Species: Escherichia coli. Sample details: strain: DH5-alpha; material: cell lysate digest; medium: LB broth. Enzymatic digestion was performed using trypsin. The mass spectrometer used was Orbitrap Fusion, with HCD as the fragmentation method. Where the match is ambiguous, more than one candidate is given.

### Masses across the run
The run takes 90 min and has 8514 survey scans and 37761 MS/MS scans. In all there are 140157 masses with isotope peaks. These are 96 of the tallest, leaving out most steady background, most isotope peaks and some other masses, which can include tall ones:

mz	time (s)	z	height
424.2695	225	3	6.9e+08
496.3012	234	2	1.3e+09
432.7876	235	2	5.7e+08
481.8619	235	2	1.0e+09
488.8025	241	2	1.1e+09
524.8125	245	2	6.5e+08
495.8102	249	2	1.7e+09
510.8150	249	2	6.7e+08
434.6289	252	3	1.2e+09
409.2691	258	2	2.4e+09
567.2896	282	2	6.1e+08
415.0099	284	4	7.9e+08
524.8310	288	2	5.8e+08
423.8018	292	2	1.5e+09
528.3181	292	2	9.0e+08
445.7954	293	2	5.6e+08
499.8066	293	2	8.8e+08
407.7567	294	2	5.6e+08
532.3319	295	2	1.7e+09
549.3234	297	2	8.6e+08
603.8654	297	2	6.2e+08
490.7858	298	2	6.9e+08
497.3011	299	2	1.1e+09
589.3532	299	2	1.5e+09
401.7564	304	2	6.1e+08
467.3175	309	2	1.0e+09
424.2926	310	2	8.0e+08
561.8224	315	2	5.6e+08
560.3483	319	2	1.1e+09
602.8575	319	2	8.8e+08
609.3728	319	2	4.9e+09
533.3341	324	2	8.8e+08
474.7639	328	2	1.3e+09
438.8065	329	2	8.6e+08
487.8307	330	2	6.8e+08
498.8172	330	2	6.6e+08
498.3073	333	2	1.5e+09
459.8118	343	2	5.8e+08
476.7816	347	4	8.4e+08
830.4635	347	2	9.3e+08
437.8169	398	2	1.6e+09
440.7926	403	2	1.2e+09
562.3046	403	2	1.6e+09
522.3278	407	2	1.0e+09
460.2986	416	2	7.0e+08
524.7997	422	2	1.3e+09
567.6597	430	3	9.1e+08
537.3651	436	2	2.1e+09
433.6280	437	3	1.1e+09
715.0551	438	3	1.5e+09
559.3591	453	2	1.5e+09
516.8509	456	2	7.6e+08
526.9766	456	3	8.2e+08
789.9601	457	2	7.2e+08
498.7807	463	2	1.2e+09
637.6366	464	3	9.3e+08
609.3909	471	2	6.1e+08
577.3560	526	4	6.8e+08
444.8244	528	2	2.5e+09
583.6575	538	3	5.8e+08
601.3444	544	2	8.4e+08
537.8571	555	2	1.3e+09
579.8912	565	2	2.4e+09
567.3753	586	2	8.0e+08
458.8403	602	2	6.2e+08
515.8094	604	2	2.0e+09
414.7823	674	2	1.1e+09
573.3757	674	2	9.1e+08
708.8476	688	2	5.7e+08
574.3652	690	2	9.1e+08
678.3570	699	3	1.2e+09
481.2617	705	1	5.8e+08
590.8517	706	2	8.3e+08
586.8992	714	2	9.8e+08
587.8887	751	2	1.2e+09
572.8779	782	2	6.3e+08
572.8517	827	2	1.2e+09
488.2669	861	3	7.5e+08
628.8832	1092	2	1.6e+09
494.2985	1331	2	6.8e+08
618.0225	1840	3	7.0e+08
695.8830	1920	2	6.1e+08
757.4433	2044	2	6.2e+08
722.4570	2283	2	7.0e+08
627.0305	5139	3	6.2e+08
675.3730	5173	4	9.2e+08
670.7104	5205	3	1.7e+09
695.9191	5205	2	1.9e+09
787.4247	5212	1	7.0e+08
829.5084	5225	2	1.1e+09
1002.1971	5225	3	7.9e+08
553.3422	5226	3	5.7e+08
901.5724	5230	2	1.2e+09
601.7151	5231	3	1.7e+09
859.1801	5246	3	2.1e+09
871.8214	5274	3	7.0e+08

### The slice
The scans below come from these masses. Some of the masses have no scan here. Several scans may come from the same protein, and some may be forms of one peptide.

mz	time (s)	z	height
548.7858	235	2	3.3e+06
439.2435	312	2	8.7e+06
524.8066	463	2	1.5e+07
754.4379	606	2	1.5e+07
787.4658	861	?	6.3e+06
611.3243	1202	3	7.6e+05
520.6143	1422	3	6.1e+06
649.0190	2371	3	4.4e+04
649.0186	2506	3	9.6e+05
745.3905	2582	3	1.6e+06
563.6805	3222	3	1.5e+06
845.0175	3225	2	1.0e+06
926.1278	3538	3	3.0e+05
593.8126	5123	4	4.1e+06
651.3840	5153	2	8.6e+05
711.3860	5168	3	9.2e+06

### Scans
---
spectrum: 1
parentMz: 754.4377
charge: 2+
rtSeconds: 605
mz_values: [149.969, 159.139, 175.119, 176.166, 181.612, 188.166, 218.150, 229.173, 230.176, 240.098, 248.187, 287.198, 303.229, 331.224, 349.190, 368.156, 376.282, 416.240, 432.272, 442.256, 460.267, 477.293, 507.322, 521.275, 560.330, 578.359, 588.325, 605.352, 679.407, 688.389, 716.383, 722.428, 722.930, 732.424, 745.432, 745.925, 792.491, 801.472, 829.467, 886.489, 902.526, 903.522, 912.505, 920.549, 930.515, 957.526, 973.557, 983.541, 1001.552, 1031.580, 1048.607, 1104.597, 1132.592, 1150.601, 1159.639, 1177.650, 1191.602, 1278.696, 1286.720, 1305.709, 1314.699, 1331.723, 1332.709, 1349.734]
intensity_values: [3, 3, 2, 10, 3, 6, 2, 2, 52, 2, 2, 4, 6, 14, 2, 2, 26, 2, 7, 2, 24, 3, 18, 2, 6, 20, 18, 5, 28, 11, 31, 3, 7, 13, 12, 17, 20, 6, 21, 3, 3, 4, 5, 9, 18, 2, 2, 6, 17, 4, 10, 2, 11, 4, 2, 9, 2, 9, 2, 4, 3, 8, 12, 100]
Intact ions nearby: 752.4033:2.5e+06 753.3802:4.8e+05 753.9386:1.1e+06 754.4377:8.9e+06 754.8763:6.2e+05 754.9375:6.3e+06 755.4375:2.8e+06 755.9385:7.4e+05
Fragment matches:
  376.282 y1 +K(tmt)
  507.322 y2 +M
  578.359 y3 +A
  679.407 y4 +T
  792.491 y5 +L
  920.549 y6 +Q
  1048.607 y7 +Q
  1177.650 y8 +E
  331.224 b1 +(tmt)-T
  460.267 b2 +E
  588.325 b3 +Q
  716.383 b4 +Q
  829.467 b5 +L
  930.515 b6 +T
  1001.552 b7 +A
  1132.592 b8 +M
  902.526 y6-H2O
  903.522 y6-NH3
  1031.580 y7-NH3
  1159.639 y8-H2O
  442.256 b2-H2O
  912.505 b6-H2O
  983.541 b7-H2O
  303.229 a1
  432.272 a2
  560.330 a3
  688.389 a4
  801.472 a5
  973.557 a7
  1104.597 a8
  745.432 precursor-H2O++
  745.925 precursor-NH3++
Peptide: (tmt)-TEQQLTAMK(tmt)
Confidence: 99%
Competing matches: none
Protein: Soluble pyridine nucleotide transhydrogenase (sthA, P27306)

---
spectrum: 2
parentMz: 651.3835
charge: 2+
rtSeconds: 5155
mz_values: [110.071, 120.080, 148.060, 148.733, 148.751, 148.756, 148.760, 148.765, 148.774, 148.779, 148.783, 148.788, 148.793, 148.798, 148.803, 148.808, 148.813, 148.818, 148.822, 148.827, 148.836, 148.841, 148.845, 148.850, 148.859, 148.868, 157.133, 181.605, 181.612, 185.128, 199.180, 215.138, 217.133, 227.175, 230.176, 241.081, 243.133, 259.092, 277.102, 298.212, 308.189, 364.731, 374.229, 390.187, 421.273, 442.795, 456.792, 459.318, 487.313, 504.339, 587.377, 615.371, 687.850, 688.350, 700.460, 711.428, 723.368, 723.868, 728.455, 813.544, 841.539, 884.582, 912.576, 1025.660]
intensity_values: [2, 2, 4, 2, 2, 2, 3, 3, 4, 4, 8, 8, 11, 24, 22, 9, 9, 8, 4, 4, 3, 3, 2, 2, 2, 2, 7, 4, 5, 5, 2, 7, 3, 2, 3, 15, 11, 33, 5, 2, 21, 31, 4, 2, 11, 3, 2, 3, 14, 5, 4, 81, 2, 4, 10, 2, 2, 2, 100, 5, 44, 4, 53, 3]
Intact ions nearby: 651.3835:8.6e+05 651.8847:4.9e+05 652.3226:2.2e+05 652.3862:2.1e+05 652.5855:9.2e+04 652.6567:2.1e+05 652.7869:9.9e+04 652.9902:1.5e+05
Fragment matches:
  148.060 y1 +E
  277.102 y2 +E
  390.187 y3 +I
  374.229 b2 +(tmt)-GS
  487.313 b3 +L
  615.371 b4 +Q
  728.455 b5 +L
  841.539 b6 +L
  912.576 b7 +A
  1025.660 b8 +I
  259.092 y2-H2O
  711.428 b5-NH3
  459.318 a3
  587.377 a4
  700.460 a5
  813.544 a6
  884.582 a7
  157.133 LA-CO internal
  185.128 LA internal
  199.180 LL-CO internal
  215.138 IE-CO internal
  227.175 LL internal
  243.133 IE internal
  298.212 LLA internal
Peptide: (tmt)-GSLQLLAIEE
Confidence: 99%
Competing matches: none
Protein: IMPACT family member YigZ (yigZ, P27862)

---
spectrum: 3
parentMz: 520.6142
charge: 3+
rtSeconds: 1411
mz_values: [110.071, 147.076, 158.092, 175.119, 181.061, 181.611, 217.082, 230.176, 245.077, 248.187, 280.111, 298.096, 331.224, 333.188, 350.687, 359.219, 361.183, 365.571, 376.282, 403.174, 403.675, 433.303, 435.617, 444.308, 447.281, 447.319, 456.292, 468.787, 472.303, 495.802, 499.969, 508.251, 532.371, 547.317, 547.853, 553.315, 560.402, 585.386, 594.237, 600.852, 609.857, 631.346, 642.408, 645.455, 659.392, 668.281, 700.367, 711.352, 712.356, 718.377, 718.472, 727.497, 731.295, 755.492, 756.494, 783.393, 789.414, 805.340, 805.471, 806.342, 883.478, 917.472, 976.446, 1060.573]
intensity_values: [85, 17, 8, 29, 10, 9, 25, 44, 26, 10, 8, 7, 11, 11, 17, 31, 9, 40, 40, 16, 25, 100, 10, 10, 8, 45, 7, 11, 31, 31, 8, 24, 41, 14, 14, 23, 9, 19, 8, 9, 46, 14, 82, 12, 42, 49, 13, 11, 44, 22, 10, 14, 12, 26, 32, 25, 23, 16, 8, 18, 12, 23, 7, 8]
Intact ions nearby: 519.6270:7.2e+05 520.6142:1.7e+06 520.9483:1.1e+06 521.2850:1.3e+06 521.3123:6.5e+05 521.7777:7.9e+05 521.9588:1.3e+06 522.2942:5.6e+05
Fragment matches:
  175.119 y1 +R
  361.183 y3 +GE
  508.251 y4 +F
  668.281 y5 +C(cam)
  805.340 y6 +H
  403.174 y6++
  585.386 b3 +(tmt)-EIL
  642.408 b4 +G
  755.492 b5 +I
  158.092 y1-NH3
  110.071 Imm-H
Peptide: (tmt)-EILGIHC(cam)FGER
Confidence: 99%
Competing matches: none
Protein: Soluble pyridine nucleotide transhydrogenase (sthA, P27306)

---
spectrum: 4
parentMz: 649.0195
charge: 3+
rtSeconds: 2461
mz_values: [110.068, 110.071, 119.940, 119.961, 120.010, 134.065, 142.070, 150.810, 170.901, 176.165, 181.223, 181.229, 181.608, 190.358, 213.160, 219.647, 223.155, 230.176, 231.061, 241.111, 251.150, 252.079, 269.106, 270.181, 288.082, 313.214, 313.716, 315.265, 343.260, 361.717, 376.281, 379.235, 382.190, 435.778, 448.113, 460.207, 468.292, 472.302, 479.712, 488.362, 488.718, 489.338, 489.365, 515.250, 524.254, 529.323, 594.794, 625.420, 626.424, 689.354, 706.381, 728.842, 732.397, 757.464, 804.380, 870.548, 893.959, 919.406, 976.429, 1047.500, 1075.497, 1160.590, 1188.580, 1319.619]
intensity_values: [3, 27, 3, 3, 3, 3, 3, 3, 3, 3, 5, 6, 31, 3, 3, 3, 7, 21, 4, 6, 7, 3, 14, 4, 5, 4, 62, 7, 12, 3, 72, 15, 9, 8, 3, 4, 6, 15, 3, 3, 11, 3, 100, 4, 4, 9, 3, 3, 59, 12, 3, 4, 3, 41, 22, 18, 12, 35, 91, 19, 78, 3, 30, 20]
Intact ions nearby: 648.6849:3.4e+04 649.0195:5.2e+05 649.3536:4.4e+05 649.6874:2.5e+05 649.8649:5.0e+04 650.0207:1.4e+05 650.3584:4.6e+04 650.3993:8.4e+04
Fragment matches:
  376.281 y1 +K(tmt)
  489.365 y2 +L
  626.424 y3 +H
  313.716 y3++
  757.464 y4 +M
  379.235 y4++
  870.548 y5 +I
  435.778 y5++
  343.260 b1 +(tmt)-I
  472.302 b2 +E
  529.323 b3 +G
  689.354 b4 +C(cam)
  804.380 b5 +D
  919.406 b6 +D
  976.429 b7 +G
  1075.497 b8 +V
  1188.580 b9 +I
  1319.619 b10 +M
  728.842 b11++ +H
  315.265 a1
  1047.500 a8
  1160.590 a9
  213.160 VI internal
  223.155 HL-CO internal
  231.061 DD internal
  241.111 MH-CO internal
  251.150 HL internal
  269.106 MH internal
  270.181 GVI internal
  288.082 DDG internal
  382.190 IMH internal
  448.113 GC(cam)DD internal
  110.071 Imm-H
Peptide: (tmt)-IEGC(cam)DDGVIMHLK(tmt)
Confidence: 99%
Competing matches: none
Protein: Soluble pyridine nucleotide transhydrogenase (sthA, P27306)

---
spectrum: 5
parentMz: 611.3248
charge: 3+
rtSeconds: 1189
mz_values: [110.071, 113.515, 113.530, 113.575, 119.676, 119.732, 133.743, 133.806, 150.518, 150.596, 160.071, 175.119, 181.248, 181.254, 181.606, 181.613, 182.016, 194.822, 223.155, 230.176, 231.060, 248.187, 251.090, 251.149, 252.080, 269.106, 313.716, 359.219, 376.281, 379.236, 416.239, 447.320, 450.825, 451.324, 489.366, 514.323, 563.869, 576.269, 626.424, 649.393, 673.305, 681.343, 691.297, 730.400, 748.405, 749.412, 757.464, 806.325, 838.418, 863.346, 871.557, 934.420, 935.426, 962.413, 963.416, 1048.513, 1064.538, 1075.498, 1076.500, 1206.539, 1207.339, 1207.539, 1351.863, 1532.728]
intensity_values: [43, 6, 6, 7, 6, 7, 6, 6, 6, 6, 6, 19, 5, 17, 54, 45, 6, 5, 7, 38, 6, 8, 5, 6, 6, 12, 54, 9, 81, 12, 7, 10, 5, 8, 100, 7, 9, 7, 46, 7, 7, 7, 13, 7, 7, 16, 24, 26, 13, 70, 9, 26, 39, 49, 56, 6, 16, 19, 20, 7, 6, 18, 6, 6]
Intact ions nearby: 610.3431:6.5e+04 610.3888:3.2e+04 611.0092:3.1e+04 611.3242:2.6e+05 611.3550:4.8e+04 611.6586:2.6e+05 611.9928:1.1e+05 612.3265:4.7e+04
Compared with scan 4, this peptide measures about 113.08 Da lighter. Shared peaks include scan 4's y1, y2, y3, y3++, y4 and y4++. Moved by the same mass: that scan's b2 to 359.219 (b1 here), b3 to 416.239 (b2 here), b4 to 576.269 (b3 here), b5 to 691.297 (b4 here), b6 to 806.325 (b5 here).
Fragment matches:
  376.281 y1 +K(tmt)
  489.366 y2 +L
  626.424 y3 +H
  313.716 y3++
  757.464 y4 +M
  379.236 y4++
  359.219 b1 +(tmt)-E
  416.239 b2 +G
  576.269 b3 +C(cam)
  691.297 b4 +D
  806.325 b5 +D
  863.346 b6 +G
  962.413 b7 +V
  1075.498 b8 +I
  1206.539 b9 +M
  934.420 a7
  269.106 MH internal
  110.071 Imm-H
  963.416 b7 13C
  1076.500 b8 13C
Peptide: (tmt)-EGC(cam)DDGVIMHLK(tmt)
Confidence: 99%
Competing matches: none
Protein: Soluble pyridine nucleotide transhydrogenase (sthA, P27306)

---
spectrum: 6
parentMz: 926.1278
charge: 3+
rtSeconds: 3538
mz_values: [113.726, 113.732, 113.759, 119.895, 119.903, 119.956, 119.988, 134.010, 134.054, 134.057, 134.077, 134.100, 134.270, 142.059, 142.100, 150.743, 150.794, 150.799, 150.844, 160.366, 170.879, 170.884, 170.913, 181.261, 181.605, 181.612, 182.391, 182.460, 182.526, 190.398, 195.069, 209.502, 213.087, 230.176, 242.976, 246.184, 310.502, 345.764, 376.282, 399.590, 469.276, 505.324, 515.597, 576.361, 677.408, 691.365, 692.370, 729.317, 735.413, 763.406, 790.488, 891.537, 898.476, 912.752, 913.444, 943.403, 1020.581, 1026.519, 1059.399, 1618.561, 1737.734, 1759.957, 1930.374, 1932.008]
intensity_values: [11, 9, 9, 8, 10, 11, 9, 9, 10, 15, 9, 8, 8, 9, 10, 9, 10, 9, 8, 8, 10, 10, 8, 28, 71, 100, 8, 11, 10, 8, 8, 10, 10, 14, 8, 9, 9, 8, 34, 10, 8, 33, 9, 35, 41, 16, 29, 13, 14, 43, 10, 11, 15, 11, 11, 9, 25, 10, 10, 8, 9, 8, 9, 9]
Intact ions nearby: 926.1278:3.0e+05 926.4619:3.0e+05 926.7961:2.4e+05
Fragment matches:
  376.282 y1 +K(tmt)
  505.324 y2 +E
  576.361 y3 +A
  677.408 y4 +T
  790.488 y5 +L
  891.537 y6 +T
  1020.581 y7 +E
  729.317 b6
  913.444 b8 +LA
  1026.519 b9 +L
  943.403 b17++
Peptide: FVDEHTLALDC(cam)PDGSVETLTAEK(tmt)
Confidence: 90%
Competing matches: none
Protein: Soluble pyridine nucleotide transhydrogenase (sthA, P27306)

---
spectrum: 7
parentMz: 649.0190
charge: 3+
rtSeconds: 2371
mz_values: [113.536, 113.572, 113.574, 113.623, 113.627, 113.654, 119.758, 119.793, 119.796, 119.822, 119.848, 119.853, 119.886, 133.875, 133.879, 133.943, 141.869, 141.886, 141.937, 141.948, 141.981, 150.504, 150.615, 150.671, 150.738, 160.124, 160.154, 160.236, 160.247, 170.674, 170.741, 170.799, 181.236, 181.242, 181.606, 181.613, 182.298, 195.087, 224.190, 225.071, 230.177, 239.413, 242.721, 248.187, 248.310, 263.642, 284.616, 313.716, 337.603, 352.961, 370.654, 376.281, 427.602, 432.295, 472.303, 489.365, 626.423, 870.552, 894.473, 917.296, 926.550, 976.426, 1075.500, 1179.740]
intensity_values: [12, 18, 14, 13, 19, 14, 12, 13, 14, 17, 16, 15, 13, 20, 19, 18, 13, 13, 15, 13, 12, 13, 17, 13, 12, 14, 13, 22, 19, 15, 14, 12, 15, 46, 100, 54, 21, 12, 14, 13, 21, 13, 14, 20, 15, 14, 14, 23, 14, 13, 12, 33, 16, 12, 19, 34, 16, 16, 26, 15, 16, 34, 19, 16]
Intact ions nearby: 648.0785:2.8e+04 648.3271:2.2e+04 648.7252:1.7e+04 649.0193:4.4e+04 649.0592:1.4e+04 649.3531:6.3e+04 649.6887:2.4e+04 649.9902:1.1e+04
Same precursor as scan 4, but 2 min earlier. Shared peaks include that scan's b2, b7, b8, y1, y2, y3, y3++ and y5.
Fragment matches:
  376.281 y1 +K(tmt)
  489.365 y2 +L
  626.423 y3 +H
  313.716 y3++
  870.552 y5 +IM
  472.303 b2 +(tmt)-IE
  976.426 b7
  1075.500 b8 +V
Peptide: (tmt)-IEGC(cam)DDGVIMHLK(tmt)
Confidence: 99%
Competing matches: none
Protein: Soluble pyridine nucleotide transhydrogenase (sthA, P27306)

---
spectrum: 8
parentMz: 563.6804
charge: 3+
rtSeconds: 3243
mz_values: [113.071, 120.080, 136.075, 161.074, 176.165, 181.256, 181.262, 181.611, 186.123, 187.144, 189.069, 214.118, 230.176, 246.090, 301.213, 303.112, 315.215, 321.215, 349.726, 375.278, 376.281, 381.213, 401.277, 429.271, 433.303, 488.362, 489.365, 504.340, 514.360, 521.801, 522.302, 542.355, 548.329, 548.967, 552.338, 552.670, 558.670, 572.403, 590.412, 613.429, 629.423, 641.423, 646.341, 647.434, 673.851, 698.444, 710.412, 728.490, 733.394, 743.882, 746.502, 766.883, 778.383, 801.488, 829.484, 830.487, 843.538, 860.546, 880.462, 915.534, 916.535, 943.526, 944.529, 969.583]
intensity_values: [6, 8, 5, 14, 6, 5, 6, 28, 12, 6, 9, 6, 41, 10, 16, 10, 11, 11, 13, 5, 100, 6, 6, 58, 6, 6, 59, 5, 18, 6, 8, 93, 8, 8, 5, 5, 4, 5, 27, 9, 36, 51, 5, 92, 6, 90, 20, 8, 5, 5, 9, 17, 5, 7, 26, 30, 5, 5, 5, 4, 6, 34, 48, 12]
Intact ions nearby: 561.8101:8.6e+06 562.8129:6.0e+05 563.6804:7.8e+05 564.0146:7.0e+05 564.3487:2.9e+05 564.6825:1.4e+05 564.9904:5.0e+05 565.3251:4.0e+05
Fragment matches:
  376.281 y1 +K(tmt)
  489.365 y2 +L
  590.412 y3 +T
  647.434 y4 +G
  746.502 y5 +V
  860.546 y6 +N
  301.213 b1 +(tmt)-A
  429.271 b2 +Q
  542.355 b3 +I
  641.423 b4 +V
  698.444 b5 +G
  829.484 b6 +M
  943.526 b7 +N
  572.403 y3-H2O
  629.423 y4-H2O
  315.215 y4-H2O++
  728.490 y5-H2O
  401.277 a2
  514.360 a3
  613.429 a4
  801.488 a6
  915.534 a7
  161.074 GM-CO internal
  186.123 NV-CO internal
  189.069 GM internal
  214.118 NV internal
  303.112 GMN internal
Peptide: (tmt)-AQIVGMNVGTLK(tmt)
Confidence: 99%
Competing matches: none
Protein: Soluble pyridine nucleotide transhydrogenase (sthA, P27306)

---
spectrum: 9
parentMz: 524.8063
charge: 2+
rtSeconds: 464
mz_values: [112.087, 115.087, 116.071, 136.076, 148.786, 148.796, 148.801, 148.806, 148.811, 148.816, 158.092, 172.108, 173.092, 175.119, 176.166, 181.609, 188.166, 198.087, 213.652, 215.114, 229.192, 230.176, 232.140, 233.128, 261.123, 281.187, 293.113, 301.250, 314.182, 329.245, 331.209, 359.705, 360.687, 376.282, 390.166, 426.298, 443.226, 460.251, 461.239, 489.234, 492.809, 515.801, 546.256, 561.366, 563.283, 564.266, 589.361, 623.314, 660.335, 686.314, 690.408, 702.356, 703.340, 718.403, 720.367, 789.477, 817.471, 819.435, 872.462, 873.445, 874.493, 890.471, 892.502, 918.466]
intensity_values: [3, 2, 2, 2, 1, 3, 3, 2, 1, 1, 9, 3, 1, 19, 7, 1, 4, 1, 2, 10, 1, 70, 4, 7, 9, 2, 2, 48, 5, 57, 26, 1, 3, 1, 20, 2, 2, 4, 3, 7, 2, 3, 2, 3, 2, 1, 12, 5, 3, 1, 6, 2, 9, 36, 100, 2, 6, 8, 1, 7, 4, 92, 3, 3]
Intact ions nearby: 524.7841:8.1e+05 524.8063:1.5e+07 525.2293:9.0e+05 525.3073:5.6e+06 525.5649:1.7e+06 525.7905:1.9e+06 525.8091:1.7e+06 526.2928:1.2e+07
Fragment matches:
  175.119 y1 +R
  232.140 y2 +G
  331.209 y3 +V
  460.251 y4 +E
  623.314 y5 +Y
  720.367 y6 +P
  360.687 y6++
  718.403 b4
  817.471 b5 +V
  874.493 b6 +G
  158.092 y1-NH3
  215.114 y2-NH3
  314.182 y3-NH3
  443.226 y4-NH3
  702.356 y6-H2O
  703.340 y6-NH3
  515.801 precursor-H2O++
  233.128 PY-CO internal
  261.123 PY internal
  293.113 YE internal
  390.166 PYE internal
  489.234 PYEV internal
  546.256 PYEVG internal
  112.087 Imm-R-NH3
  136.076 Imm-Y
Peptide: (tmt)-VPYEVGR
Confidence: 99%
Competing matches: none
Protein: Soluble pyridine nucleotide transhydrogenase (sthA, P27306)

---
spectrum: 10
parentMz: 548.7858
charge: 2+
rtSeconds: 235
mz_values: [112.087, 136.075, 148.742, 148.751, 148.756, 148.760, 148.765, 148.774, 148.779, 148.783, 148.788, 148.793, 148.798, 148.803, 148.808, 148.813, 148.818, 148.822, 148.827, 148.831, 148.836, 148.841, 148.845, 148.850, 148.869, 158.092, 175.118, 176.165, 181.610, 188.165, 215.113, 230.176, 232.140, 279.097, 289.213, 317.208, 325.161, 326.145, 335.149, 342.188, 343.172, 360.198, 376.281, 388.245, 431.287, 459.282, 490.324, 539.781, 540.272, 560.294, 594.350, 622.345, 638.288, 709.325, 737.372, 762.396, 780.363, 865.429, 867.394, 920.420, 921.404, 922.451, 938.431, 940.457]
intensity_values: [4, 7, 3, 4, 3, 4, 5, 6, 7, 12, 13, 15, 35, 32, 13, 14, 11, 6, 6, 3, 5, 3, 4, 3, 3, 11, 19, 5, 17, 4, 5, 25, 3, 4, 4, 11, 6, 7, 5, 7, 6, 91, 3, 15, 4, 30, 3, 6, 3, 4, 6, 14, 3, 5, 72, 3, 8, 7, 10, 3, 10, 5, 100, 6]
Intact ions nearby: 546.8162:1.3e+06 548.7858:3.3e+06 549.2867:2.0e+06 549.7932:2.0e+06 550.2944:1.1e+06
Fragment matches:
  175.118 y1 +R
  232.140 y2 +G
  360.198 y3 +Q
  638.288 y5 +YD
  709.325 y6 +A
  780.363 y7 +A
  317.208 b1 +(tmt)-S
  388.245 b2 +A
  459.282 b3 +A
  622.345 b4 +Y
  737.372 b5 +D
  865.429 b6 +Q
  922.451 b7 +G
  158.092 y1-NH3
  215.113 y2-NH3
  342.188 y3-H2O
  343.172 y3-NH3
  289.213 a1
  431.287 a3
  594.350 a4
  539.781 precursor-H2O++
  540.272 precursor-NH3++
  279.097 YD internal
  112.087 Imm-R-NH3
  136.075 Imm-Y
Peptide: (tmt)-SAAYDQGR
Confidence: 99%
Competing matches: none
Protein: Soluble pyridine nucleotide transhydrogenase (sthA, P27306)

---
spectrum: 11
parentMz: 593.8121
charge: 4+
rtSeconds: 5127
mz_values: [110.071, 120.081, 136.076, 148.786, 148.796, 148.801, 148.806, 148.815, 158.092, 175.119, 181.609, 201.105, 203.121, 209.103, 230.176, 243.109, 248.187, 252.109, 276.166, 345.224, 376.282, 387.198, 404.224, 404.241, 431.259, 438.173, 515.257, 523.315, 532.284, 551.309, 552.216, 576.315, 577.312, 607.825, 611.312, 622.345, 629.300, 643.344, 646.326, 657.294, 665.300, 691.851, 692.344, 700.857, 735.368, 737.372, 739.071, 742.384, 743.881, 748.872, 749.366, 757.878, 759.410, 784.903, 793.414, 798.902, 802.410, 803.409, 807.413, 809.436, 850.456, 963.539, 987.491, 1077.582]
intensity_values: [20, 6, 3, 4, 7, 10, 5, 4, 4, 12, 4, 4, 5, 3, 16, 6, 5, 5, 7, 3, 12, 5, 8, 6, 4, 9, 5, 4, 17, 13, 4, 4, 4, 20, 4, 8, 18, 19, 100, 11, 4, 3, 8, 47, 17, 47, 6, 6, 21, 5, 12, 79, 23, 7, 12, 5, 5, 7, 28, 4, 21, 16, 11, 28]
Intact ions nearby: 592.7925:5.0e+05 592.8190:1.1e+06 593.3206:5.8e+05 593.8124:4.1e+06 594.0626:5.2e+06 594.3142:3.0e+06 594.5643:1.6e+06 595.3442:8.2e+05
Fragment matches:
  175.119 y1 +R
  276.166 y2 +T
  404.224 y3 +Q
  532.284 y4 +Q
  646.326 y5 +N
  759.410 y6 +I
  404.241 b2 +(tmt)-SS
  551.309 b3 +F
  622.345 b4 +A
  737.372 b5 +D
  850.456 b6 +I
  963.539 b7 +L
  1077.582 b8 +N
  607.825 b9++ +H
  643.344 b10++ +A
  700.857 b11++ +D
  757.878 b12++ +N
  807.413 b13++ +V
  158.092 y1-NH3
  387.198 y3-NH3
  515.257 y4-NH3
  629.300 y5-NH3
  742.384 y6-NH3
  809.436 y14-H2O++
  691.851 b11-H2O++
  692.344 b11-NH3++
  748.872 b12-H2O++
  749.366 b12-NH3++
  798.902 b13-NH3++
  523.315 a3
  209.103 HA internal
  243.109 NQ internal
  252.109 NH internal
  438.173 NHAD internal
  110.071 Imm-H
  120.081 Imm-F
Peptide: (tmt)-SSFADILNHADNVINQQTR
Confidence: 99%
Competing matches: none
Protein: Soluble pyridine nucleotide transhydrogenase (sthA, P27306)

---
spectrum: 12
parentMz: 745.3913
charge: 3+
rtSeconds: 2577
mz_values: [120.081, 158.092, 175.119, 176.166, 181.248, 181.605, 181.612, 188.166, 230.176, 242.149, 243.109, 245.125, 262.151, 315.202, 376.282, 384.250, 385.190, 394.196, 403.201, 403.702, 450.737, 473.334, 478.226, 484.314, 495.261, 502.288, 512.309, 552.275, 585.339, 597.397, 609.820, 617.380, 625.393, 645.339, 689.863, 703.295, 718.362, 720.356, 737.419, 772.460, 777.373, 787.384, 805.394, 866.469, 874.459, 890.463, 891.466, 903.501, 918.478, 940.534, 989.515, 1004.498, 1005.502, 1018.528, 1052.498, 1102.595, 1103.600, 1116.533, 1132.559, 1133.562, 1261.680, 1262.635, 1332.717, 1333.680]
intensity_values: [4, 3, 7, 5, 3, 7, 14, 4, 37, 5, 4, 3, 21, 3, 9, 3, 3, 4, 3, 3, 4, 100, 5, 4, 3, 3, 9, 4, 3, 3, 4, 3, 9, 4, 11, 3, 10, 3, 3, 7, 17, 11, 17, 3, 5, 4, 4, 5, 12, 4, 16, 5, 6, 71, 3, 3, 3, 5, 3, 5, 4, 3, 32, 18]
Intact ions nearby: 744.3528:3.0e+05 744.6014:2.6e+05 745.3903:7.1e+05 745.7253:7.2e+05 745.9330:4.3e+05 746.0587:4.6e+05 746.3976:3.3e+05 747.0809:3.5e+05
Fragment matches:
  175.119 y1 +R
  262.151 y2 +S
  478.226 y4 +TD
  720.356 y6 +LE
  777.373 y7 +G
  890.463 y8 +I
  1004.498 y9 +N
  1132.559 y10 +Q
  502.288 b3 +(tmt)-TGN
  718.362 b5 +TD
  805.394 b6 +S
  918.478 b7 +L
  989.515 b8 +A
  1102.595 b9 +L
  158.092 y1-NH3
  245.125 y2-NH3
  787.384 b6-H2O
  891.466 y8 13C
  1005.502 y9 13C
  1103.600 b9 13C
Peptide: (tmt)-TGNTDSLALQNIGLETDSR
Confidence: 99%
Competing matches: none
Protein: Soluble pyridine nucleotide transhydrogenase (sthA, P27306)

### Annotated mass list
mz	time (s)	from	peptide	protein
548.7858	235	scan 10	(tmt)-SAAYDQGR	sthA
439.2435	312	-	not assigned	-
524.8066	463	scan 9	(tmt)-VPYEVGR	sthA
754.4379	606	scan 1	(tmt)-TEQQLTAMK(tmt)	sthA
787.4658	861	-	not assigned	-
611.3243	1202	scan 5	(tmt)-EGC(cam)DDGVIMHLK(tmt)	sthA
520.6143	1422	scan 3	(tmt)-EILGIHC(cam)FGER	sthA
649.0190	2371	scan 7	(tmt)-IEGC(cam)DDGVIMHLK(tmt)	sthA
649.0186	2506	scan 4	(tmt)-IEGC(cam)DDGVIMHLK(tmt)	sthA
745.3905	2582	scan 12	(tmt)-TGNTDSLALQNIGLETDSR	sthA
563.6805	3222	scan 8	(tmt)-AQIVGMNVGTLK(tmt)	sthA
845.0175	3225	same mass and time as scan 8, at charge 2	(tmt)-AQIVGMNVGTLK(tmt)	sthA
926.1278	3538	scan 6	FVDEHTLALDC(cam)PDGSVETLTAEK(tmt)	sthA
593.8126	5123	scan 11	(tmt)-SSFADILNHADNVINQQTR	sthA
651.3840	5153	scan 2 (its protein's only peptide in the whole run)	(tmt)-GSLQLLAIEE	yigZ (rests on one peptide)
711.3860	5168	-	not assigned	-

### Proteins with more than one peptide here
- Scans 1, 3, 4, 5, 6, 7, 8, 9, 10, 11 and 12: 10 peptides of Soluble pyridine nucleotide transhydrogenase (sthA, P27306). These scans cover residues 81-99, 119-141, 243-255, 272-290, 320-327, 362-377, 386-397 and 406-416 of its 466 residues.